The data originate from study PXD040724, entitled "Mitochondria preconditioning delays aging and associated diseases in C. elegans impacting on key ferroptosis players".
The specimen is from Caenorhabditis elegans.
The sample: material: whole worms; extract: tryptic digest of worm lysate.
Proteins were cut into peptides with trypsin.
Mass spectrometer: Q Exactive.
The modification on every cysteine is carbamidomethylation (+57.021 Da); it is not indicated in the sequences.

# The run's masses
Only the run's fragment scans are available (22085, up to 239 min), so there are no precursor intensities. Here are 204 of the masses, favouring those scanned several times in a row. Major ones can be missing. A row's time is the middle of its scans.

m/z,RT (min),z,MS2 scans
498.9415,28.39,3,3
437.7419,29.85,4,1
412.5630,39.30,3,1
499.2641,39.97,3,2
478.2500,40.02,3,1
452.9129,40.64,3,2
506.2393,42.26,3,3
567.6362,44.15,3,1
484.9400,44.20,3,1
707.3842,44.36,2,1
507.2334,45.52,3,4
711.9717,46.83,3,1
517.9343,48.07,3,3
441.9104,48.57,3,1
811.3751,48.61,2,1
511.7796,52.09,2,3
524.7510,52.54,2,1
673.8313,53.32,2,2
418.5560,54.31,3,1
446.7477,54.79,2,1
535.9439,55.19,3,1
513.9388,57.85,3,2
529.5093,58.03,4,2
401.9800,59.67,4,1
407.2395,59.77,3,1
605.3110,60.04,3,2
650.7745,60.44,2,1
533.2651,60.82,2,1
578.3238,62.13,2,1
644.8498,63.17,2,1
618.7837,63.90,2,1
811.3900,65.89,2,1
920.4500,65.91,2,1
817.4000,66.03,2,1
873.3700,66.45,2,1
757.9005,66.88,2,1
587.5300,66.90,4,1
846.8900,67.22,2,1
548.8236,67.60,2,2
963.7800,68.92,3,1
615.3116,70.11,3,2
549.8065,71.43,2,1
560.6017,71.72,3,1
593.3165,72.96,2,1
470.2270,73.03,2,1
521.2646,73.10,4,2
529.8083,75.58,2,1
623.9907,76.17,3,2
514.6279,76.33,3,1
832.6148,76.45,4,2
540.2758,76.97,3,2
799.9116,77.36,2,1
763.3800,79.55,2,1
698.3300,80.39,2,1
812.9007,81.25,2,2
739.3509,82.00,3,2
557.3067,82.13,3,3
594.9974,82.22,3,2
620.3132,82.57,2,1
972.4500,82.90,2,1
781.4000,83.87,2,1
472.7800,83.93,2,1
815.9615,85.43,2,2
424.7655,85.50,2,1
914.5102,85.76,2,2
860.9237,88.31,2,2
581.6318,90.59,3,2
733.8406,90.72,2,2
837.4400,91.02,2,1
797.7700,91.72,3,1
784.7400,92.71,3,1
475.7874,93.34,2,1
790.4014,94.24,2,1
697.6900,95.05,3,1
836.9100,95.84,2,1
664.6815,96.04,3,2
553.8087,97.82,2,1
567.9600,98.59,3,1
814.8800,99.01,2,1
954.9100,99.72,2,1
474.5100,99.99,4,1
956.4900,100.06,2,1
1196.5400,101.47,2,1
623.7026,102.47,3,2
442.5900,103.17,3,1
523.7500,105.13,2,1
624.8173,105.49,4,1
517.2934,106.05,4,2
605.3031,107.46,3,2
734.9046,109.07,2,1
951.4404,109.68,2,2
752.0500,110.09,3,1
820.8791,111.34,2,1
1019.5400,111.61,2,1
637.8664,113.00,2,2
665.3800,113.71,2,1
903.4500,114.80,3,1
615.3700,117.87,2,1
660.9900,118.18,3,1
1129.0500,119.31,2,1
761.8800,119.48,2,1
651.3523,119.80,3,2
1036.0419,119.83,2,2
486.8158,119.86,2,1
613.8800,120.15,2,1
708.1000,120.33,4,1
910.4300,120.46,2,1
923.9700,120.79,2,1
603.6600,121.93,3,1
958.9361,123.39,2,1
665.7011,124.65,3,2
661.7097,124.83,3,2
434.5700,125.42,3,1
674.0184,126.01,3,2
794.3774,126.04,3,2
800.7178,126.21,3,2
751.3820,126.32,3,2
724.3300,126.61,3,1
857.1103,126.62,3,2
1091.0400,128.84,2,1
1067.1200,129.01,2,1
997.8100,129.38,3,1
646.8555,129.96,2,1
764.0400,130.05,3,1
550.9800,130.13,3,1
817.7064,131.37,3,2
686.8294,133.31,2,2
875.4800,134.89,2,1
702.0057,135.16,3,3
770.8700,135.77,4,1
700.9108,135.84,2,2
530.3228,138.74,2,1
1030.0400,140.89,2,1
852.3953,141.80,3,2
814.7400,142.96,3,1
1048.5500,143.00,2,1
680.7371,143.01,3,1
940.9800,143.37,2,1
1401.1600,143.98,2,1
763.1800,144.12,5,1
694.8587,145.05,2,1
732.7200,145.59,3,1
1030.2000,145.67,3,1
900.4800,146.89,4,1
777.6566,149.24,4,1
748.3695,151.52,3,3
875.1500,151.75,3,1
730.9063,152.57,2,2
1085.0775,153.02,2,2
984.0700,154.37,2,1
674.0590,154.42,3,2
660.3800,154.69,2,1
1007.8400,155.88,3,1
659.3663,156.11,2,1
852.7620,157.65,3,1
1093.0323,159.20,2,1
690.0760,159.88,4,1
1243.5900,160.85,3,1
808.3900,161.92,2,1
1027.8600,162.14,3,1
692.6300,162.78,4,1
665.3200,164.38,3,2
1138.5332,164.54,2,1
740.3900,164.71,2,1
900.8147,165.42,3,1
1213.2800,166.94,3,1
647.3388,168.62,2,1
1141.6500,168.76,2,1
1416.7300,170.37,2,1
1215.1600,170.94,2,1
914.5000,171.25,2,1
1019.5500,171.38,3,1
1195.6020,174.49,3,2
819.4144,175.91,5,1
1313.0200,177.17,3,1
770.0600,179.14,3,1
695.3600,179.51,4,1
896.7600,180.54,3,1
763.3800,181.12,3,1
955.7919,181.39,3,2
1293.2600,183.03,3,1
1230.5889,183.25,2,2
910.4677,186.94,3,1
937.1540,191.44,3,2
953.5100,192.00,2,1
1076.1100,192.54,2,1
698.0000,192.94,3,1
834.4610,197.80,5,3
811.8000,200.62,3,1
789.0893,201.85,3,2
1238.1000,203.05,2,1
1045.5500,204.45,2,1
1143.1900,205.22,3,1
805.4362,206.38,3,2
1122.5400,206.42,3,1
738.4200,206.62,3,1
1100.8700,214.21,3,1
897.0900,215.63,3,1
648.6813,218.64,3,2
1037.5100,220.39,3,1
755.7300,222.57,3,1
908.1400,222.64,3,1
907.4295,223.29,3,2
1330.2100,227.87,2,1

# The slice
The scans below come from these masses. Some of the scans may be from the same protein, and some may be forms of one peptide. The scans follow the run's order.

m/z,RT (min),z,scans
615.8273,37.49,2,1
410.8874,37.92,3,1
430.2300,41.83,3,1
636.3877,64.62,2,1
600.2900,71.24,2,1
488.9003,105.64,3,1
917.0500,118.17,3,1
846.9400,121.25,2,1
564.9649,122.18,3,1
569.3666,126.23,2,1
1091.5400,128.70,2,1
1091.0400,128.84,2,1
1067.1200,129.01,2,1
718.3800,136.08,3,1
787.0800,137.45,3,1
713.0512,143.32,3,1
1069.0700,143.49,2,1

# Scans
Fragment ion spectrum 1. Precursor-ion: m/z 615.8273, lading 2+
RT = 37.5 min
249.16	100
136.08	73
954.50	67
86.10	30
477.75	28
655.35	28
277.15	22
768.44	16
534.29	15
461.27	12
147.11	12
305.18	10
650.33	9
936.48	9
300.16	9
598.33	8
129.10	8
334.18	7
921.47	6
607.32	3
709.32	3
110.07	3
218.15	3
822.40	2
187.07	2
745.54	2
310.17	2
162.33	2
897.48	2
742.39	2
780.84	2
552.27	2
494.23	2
Interpreted peaks: {"147.11": "y1", "218.15": "y2", "305.18": "y3", "461.27": "y5", "598.33": "y6", "655.35": "y7", "768.44": "y8", "897.48": "y9", "954.50": "y10", "477.75": "y10²⁺", "534.29": "y11²⁺", "277.15": "b2", "334.18": "b3", "129.10": "y1-H2O", "936.48": "y10-H2O", "249.16": "a2", "607.32": "prec-NH3²⁺", "187.07": "internal GE", "300.16": "internal IGE", "86.10": "Imm-L/I", "110.07": "Imm-H", "136.08": "Imm-Y"}
Proposed sequence: YIGEIGHGVSAK (99%)
Protein: 60S ribosomal protein L32 (rpl-32, Q22716)

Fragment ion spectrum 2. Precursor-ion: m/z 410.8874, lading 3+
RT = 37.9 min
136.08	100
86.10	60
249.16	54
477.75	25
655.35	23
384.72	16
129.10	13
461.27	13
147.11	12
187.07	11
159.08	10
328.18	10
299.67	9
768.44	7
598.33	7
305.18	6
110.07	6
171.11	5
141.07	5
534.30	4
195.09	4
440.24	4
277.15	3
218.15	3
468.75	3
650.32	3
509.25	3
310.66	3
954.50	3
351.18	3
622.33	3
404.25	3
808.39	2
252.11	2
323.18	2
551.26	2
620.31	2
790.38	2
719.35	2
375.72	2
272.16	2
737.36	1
The same neutral mass as scan 1, at another charge and at about the same time. Shared peaks include scan 1's y3, y5, y6, y7, y8, y10, y10²⁺ and y11²⁺.
Interpreted peaks: {"147.11": "y1", "218.15": "y2", "305.18": "y3", "404.25": "y4", "461.27": "y5", "598.33": "y6", "299.67": "y6²⁺", "655.35": "y7", "328.18": "y7²⁺", "768.44": "y8", "384.72": "y8²⁺", "954.50": "y10", "477.75": "y10²⁺", "534.30": "y11²⁺", "277.15": "b2", "129.10": "y1-H2O", "375.72": "y8-H2O²⁺", "440.24": "y9-H2O²⁺", "468.75": "y10-H2O²⁺", "249.16": "a2", "141.07": "internal SA-H2O", "159.08": "internal SA", "171.11": "internal IG", "187.07": "internal GE", "195.09": "internal GH", "252.11": "internal GHG", "351.18": "internal GHGV", "86.10": "Imm-L/I", "110.07": "Imm-H", "136.08": "Imm-Y"}
Proposed sequence: YIGEIGHGVSAK (99%)
Protein: 60S ribosomal protein L32 (rpl-32, Q22716)

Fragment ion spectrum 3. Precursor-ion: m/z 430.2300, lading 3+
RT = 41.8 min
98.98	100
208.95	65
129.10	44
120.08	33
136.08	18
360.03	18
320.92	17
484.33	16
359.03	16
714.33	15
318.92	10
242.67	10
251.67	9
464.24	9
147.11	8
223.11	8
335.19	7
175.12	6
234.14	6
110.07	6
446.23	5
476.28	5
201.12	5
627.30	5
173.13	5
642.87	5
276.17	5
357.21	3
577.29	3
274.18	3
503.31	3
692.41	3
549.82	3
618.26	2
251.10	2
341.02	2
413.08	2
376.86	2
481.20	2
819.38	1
Interpreted peaks: {"147.11": "y1", "234.14": "y2", "335.19": "y3", "464.24": "y4", "627.30": "y5", "714.33": "y6", "276.17": "b2", "476.28": "b4", "129.10": "y1-H2O", "446.23": "y4-H2O", "120.08": "Imm-F", "136.08": "Imm-Y"}
Proposed sequence: FKTVVSYETSK (99%)
Protein: F-ATPase gamma subunit (CELE_Y69A2AR.18, Q95XJ0)

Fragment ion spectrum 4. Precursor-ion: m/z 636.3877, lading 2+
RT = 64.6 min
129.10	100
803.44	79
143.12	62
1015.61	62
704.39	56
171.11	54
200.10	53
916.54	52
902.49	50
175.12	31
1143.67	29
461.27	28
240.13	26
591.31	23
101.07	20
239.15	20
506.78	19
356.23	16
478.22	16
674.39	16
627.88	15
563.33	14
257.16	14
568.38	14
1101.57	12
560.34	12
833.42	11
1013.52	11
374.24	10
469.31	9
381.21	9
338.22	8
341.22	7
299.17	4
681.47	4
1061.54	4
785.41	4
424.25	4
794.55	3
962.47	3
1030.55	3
Interpreted peaks: {"175.12": "y1", "478.22": "y4", "591.31": "y5", "704.39": "y6", "916.54": "y8", "1015.61": "y9", "1143.67": "y10", "257.16": "b2", "356.23": "b3", "469.31": "b4", "568.38": "b5", "681.47": "b6", "794.55": "b7", "563.33": "y10-H2O²⁺", "239.15": "b2-H2O", "240.13": "b2-NH3", "338.22": "b3-H2O", "627.88": "prec-NH3²⁺", "341.22": "internal QVL", "101.07": "Imm-Q"}
Proposed sequence: KQVLVLITSDR (99%)
Protein: F-ATPase gamma subunit (CELE_Y69A2AR.18, Q95XJ0)
Further peaks fit a co-eluting peptide: GIAQVENVSNIK/2 at m/z 636.35, with b2 171.11, y3 374.24, y4 461.27, y5 560.34, y6 674.39, y8 902.49, y9 1030.55

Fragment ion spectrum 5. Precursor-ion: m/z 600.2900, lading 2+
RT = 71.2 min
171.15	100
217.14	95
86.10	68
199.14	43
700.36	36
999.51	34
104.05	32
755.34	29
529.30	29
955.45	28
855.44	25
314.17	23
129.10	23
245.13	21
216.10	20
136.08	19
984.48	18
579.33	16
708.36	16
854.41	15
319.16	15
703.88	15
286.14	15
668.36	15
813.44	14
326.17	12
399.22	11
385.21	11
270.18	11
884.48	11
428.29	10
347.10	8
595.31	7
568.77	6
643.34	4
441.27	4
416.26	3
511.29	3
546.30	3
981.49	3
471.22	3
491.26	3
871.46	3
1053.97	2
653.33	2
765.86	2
Interpreted peaks: {"416.26": "y3", "579.33": "y4", "708.36": "y5", "855.44": "y6", "984.48": "y7", "216.10": "b2", "86.10": "Imm-L/I", "136.08": "Imm-Y"}
Proposed sequence: NTEFEYLQR (90%)
Protein: NADH dehydrogenase [ubiquinone] 1 alpha subcomplex subunit 7 (ndua-7, O02267)

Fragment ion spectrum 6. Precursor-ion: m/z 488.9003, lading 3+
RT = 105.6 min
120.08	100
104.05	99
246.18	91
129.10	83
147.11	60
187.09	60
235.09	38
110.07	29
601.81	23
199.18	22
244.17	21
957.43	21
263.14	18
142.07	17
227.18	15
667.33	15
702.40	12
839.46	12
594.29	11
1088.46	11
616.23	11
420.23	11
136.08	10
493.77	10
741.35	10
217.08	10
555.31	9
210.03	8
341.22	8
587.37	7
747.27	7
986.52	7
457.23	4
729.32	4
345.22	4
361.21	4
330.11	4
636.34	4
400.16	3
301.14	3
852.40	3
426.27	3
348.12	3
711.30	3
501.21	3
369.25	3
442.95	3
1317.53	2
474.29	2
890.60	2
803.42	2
Interpreted peaks: {"147.11": "y1", "246.18": "y2", "361.21": "y3", "474.29": "y4", "587.37": "y5", "702.40": "y6", "839.46": "y7", "420.23": "y7²⁺", "986.52": "y8", "493.77": "y8²⁺", "601.81": "y10²⁺", "667.33": "y11²⁺", "129.10": "y1-H2O", "235.09": "a2", "199.18": "internal LL-CO", "217.08": "internal SE", "227.18": "internal LL", "400.16": "internal FHD", "457.23": "internal DLLD", "501.21": "internal SEFH", "104.05": "Imm-M", "110.07": "Imm-H", "120.08": "Imm-F"}
Proposed sequence: MMSEFHDLLDVK (99%)
Protein: Lamin-1 (lmn-1, Q21443)

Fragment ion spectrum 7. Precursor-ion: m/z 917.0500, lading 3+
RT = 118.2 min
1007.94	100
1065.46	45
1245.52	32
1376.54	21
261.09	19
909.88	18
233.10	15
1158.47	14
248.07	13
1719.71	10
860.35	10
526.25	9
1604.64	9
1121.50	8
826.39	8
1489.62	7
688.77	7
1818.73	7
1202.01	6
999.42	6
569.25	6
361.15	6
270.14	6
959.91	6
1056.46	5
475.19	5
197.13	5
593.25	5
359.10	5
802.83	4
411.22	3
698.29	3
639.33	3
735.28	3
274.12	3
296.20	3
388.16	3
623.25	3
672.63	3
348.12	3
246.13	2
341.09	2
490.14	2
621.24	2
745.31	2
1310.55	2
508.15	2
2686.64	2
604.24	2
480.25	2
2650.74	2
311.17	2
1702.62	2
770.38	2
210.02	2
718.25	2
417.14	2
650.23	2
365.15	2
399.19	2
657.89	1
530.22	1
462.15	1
Interpreted peaks: {"569.25": "y4", "698.29": "y5", "826.39": "y6", "1158.47": "y9", "623.25": "y10²⁺", "1376.54": "y11", "688.77": "y11²⁺", "1489.62": "y12", "745.31": "y12²⁺", "1604.64": "y13", "802.83": "y13²⁺", "860.35": "y14²⁺", "1818.73": "y15", "909.88": "y15²⁺", "1007.94": "y17²⁺", "1121.50": "y19²⁺", "261.09": "b2", "348.12": "b3", "508.15": "b4", "621.24": "b5", "735.28": "b6", "999.42": "y17-NH3²⁺", "1056.46": "y18-NH3²⁺", "490.14": "b4-H2O", "718.25": "b6-NH3", "233.10": "a2", "593.25": "a5", "197.13": "internal PV", "246.13": "internal CL-CO", "248.07": "internal SC", "274.12": "internal CL", "296.20": "internal PVV", "311.17": "internal NPV", "361.15": "internal SCL", "388.16": "internal CLN", "411.22": "internal PVVD", "475.19": "internal SCLN", "526.25": "internal PVVDD", "639.33": "internal PVVDDI"}
Proposed sequence: MESCLNPVVDDIMSGCDKECYAR (99%)
Protein: Chondroitin proteoglycan 4 domain-containing protein (CELE_F18A1.7, Q19536)

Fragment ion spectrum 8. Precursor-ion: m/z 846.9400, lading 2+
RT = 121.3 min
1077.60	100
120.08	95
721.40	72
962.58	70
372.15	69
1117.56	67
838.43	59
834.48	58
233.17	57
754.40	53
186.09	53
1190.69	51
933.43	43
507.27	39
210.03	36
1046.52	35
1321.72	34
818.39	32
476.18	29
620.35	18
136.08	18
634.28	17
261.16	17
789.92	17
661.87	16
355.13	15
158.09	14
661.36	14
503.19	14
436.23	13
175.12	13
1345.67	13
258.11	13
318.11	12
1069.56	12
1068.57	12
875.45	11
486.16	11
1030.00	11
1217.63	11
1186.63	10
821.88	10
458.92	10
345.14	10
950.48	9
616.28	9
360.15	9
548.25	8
Interpreted peaks: {"175.12": "y1", "436.23": "y3", "507.27": "y4", "620.35": "y5", "721.40": "y6", "834.48": "y7", "962.58": "y8", "1077.60": "y9", "1190.69": "y10", "1321.72": "y11", "661.36": "y11²⁺", "754.40": "y13²⁺", "789.92": "y14²⁺", "186.09": "b2", "372.15": "b4", "503.19": "b5", "616.28": "b6", "1186.63": "b11", "355.13": "b4-NH3", "486.16": "b5-NH3", "158.09": "a2", "838.43": "prec-NH3²⁺", "258.11": "internal AGE", "318.11": "internal GEM", "120.08": "Imm-F", "661.87": "y11²⁺+i"}
Proposed sequence: NAGEMIDKLTLAFNR (99%)
Protein: F-ATPase gamma subunit (CELE_Y69A2AR.18, Q95XJ0)

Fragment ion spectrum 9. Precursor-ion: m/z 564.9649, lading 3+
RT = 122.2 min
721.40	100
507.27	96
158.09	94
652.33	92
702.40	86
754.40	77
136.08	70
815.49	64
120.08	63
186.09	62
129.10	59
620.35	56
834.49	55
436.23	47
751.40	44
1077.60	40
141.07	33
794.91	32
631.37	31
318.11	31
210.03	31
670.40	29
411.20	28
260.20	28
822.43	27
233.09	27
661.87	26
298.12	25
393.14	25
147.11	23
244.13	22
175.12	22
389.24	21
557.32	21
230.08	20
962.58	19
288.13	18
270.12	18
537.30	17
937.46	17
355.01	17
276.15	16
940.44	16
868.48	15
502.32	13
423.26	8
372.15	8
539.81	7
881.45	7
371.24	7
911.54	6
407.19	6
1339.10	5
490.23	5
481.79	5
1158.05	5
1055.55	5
The same neutral mass as scan 8, in a different charge state. The peaks in common include that scan's y3, y4, y5, y6, y7, y8, y9 and y13²⁺.
Interpreted peaks: {"175.12": "y1", "436.23": "y3", "507.27": "y4", "620.35": "y5", "721.40": "y6", "834.49": "y7", "962.58": "y8", "481.79": "y8²⁺", "1077.60": "y9", "754.40": "y13²⁺", "186.09": "b2", "372.15": "b4", "158.09": "a2", "244.13": "internal DK", "120.08": "Imm-F"}
Proposed sequence: NAGEMIDKLTLAFNR (99%)
Protein: F-ATPase gamma subunit (CELE_Y69A2AR.18, Q95XJ0)
Further peaks fit a co-eluting peptide: YDKTVFDAVDNYLK/3 at m/z 564.28, with y1 147.11, y2 260.20, b3 407.19, y3 423.26, y5 652.33, y6 751.40, y7 822.43, y8 937.46, b8 940.44

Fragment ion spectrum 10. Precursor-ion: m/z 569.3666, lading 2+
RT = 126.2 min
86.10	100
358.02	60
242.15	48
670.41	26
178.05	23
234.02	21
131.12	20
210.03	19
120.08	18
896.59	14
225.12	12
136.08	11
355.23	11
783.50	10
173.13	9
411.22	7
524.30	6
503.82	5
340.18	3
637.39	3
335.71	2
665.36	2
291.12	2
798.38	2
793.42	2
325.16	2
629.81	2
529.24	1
Interpreted peaks: {"670.41": "y6", "335.71": "y6²⁺", "783.50": "y7", "896.59": "y8", "242.15": "b2", "355.23": "b3", "503.82": "y9-H2O²⁺", "225.12": "b2-NH3", "411.22": "internal PLEA", "524.30": "internal PLEAI", "86.10": "Imm-L/I"}
Proposed sequence: LQILPLEAIK (90%)
Protein: F-ATPase gamma subunit (CELE_Y69A2AR.18, Q95XJ0)

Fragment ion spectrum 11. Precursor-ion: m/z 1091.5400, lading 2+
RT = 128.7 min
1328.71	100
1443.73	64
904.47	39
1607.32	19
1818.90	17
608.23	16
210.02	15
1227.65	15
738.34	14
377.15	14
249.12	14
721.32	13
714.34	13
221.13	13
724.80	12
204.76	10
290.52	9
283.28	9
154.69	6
Interpreted peaks: {"904.47": "y8", "1328.71": "y12", "1443.73": "y13", "249.12": "b2", "738.34": "b6", "1818.90": "b16", "608.23": "b5-NH3", "721.32": "b6-NH3", "221.13": "a2", "377.15": "internal FDN"}
Proposed sequence: TFFDNIDPVVEGVEKQESK at M+1 (90%)
Protein: F-ATPase gamma subunit (CELE_Y69A2AR.18, Q95XJ0)

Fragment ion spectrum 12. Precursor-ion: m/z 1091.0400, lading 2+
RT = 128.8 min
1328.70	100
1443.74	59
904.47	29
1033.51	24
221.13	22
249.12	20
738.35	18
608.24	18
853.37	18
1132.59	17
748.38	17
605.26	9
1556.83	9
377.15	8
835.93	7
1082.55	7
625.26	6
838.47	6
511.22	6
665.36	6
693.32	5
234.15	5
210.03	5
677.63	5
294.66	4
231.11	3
Interpreted peaks: {"234.15": "y2", "748.38": "y6", "904.47": "y8", "1033.51": "y9", "1132.59": "y10", "1328.70": "y12", "1443.74": "y13", "1556.83": "y14", "835.93": "y15²⁺", "249.12": "b2", "511.22": "b4", "625.26": "b5", "738.35": "b6", "853.37": "b7", "231.11": "b2-H2O", "608.24": "b5-NH3", "221.13": "a2", "1082.55": "prec-NH3²⁺", "377.15": "internal FDN"}
Proposed sequence: TFFDNIDPVVEGVEKQESK (99%)
Protein: F-ATPase gamma subunit (CELE_Y69A2AR.18, Q95XJ0)

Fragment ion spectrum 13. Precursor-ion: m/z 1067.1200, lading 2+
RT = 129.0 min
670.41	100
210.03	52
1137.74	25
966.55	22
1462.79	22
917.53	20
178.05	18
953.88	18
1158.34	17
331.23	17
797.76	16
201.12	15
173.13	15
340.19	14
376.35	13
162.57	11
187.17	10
Interpreted peaks: {"331.23": "y3", "670.41": "y6", "1137.74": "y10", "966.55": "y17²⁺", "201.12": "b2", "1462.79": "b13", "173.13": "a2"}
Proposed sequence: TVVSYETSKLQILPLEAIK at M+1 (60%)
Protein: F-ATPase gamma subunit (CELE_Y69A2AR.18, Q95XJ0), if the peptide is right

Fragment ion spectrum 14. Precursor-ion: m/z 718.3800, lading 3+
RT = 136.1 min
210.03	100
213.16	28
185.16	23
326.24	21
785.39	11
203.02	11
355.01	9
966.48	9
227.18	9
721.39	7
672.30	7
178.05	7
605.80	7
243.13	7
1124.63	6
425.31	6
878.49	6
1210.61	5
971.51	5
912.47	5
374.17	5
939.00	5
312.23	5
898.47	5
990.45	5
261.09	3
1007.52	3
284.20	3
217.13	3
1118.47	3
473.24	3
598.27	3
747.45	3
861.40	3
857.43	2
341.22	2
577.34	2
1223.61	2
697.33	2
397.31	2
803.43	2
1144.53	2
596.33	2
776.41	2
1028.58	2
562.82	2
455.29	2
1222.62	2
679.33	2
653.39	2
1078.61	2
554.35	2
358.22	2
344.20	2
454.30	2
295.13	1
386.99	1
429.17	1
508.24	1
Interpreted peaks: {"672.30": "y5", "785.39": "y6", "898.47": "y7", "1144.53": "y9", "857.43": "y14²⁺", "213.16": "b2", "312.23": "b3", "1124.63": "b10", "562.82": "b10²⁺", "508.24": "y4-NH3", "721.39": "y6-CH4SO", "185.16": "a2", "341.22": "internal LVQ", "358.22": "internal MLL", "473.24": "internal LDML"}
Proposed sequence: VLVQNVKDLDMLLM(+15.99)QSYK (99%)
Protein: 60S ribosomal protein L32 (rpl-32, Q22716)

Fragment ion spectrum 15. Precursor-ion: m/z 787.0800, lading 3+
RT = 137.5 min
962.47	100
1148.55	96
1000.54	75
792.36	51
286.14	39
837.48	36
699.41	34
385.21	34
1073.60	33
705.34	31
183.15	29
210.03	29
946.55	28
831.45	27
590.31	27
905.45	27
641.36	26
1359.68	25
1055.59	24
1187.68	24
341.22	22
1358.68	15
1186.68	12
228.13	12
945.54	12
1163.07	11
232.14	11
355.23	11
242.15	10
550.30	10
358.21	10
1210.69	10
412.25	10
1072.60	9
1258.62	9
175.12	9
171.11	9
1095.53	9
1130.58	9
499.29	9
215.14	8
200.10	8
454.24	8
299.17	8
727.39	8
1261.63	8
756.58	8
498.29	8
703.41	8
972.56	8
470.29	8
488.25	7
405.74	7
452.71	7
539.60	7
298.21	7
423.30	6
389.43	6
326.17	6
Interpreted peaks: {"175.12": "y1", "232.14": "y2", "590.31": "y5", "705.34": "y6", "792.36": "y7", "905.45": "y8", "962.47": "y9", "1148.55": "y10", "1261.63": "y11", "1358.68": "y12", "228.13": "b2", "341.22": "b3", "641.36": "b6", "837.48": "b8", "1000.54": "b9", "1210.69": "b11", "727.39": "b13²⁺", "171.11": "internal GL", "1359.68": "y12+i"}
Proposed sequence: LNIKGDPVYPIWGLSDCVVGR at M+1 (99%)
Protein: 39S ribosomal protein L1, mitochondrial (mrpl-1, Q7KPW7)

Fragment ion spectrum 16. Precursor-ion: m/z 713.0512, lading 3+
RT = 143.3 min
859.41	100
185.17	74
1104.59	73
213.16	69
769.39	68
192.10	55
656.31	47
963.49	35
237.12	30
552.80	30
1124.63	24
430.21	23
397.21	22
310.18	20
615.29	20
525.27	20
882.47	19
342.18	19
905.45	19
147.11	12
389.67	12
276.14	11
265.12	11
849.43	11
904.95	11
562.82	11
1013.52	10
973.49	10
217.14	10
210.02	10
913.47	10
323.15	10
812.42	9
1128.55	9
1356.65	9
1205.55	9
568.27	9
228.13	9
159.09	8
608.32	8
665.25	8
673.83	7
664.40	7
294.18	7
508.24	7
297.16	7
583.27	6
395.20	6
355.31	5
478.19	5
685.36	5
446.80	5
Compared with scan 14, this peptide measures about 15.99 Da lighter. The peaks in common include that scan's b2, b10 and b10²⁺. Shifted by that mass, divided by the ion's charge: that scan's y5 to 656.31, y6 to 769.39, y7 to 882.47, y9 to 1128.55, y14²⁺ to 849.43.
Interpreted peaks: {"147.11": "y1", "310.18": "y2", "397.21": "y3", "525.27": "y4", "656.31": "y5", "769.39": "y6", "882.47": "y7", "1013.52": "y8", "1128.55": "y9", "1356.65": "y11", "849.43": "y14²⁺", "213.16": "b2", "1124.63": "b10", "562.82": "b10²⁺", "508.24": "y4-NH3", "904.95": "y15-NH3²⁺", "185.17": "a2", "228.13": "internal VQ", "342.18": "internal VQN", "905.45": "y15-NH3²⁺+i"}
Proposed sequence: VLVQNVKDLDMLLMQSYK (99%)
Protein: 60S ribosomal protein L32 (rpl-32, Q22716)

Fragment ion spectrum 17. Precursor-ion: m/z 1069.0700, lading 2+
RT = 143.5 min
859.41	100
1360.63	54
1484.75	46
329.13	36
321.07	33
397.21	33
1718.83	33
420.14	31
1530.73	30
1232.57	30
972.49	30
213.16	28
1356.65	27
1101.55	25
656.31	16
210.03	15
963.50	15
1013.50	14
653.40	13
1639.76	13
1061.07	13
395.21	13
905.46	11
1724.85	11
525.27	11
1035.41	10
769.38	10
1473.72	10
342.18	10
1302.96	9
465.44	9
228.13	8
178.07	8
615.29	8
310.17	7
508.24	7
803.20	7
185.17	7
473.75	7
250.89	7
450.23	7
Same neutral mass as scan 16, in a different charge state and at about the same time. The peaks in common include scan 16's b2, y2, y3, y4, y5, y6 and y11.
Interpreted peaks: {"310.17": "y2", "397.21": "y3", "525.27": "y4", "656.31": "y5", "769.38": "y6", "1356.65": "y11", "1484.75": "y12", "213.16": "b2", "653.40": "b6", "508.24": "y4-NH3", "185.17": "a2", "342.18": "internal VQN"}
Proposed sequence: VLVQNVKDLDMLLMQSYK (99%)
Protein: 60S ribosomal protein L32 (rpl-32, Q22716)
Further peaks fit a co-eluting peptide: CCVSTGIQMELPFGYYGR/2 at m/z 1069.48, with b2 321.07, b3 420.14, y5 615.29, y7 859.41, y8 972.49, y10 1232.57, y11 1360.63, y12 1473.72, y15 1718.83

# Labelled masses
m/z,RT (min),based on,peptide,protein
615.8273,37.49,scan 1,YIGEIGHGVSAK,rpl-32
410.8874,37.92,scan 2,YIGEIGHGVSAK,rpl-32
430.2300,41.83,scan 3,FKTVVSYETSK,F-ATPase gamma subunit (Q95XJ0)
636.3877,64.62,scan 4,KQVLVLITSDR,F-ATPase gamma subunit (Q95XJ0)
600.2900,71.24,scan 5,NTEFEYLQR,ndua-7
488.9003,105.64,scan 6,MMSEFHDLLDVK,lmn-1
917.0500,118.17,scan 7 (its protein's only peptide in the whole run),MESCLNPVVDDIMSGCDKECYAR,Chondroitin proteoglycan 4 domain-containing protein (Q19536) (rests on one peptide)
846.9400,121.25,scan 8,NAGEMIDKLTLAFNR,F-ATPase gamma subunit (Q95XJ0)
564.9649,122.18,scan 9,NAGEMIDKLTLAFNR,F-ATPase gamma subunit (Q95XJ0)
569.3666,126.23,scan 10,LQILPLEAIK,F-ATPase gamma subunit (Q95XJ0)
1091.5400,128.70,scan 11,TFFDNIDPVVEGVEKQESK at M+1,F-ATPase gamma subunit (Q95XJ0)
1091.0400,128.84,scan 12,TFFDNIDPVVEGVEKQESK,F-ATPase gamma subunit (Q95XJ0)
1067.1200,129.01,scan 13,TVVSYETSKLQILPLEAIK at M+1 (uncertain),"F-ATPase gamma subunit (Q95XJ0), if the peptide is right"
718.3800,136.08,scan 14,VLVQNVKDLDMLLM(+15.99)QSYK,rpl-32
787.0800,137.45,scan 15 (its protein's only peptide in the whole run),LNIKGDPVYPIWGLSDCVVGR at M+1,mrpl-1 (rests on one peptide)
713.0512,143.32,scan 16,VLVQNVKDLDMLLMQSYK,rpl-32
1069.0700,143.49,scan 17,VLVQNVKDLDMLLMQSYK,rpl-32

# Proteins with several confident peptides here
- Scans 1, 2, 14, 16 and 17: 2 peptides of 60S ribosomal protein L32 (rpl-32, Q22716). These scans cover residues 76-105 of its 134 residues.
- Scans 3, 4, 8, 9, 10, 11 and 12: 5 peptides of F-ATPase gamma subunit (CELE_Y69A2AR.18, Q95XJ0). These scans cover residues 75-104, 192-212 and 265-279 of its 299 residues. Scan 13 may belong here too.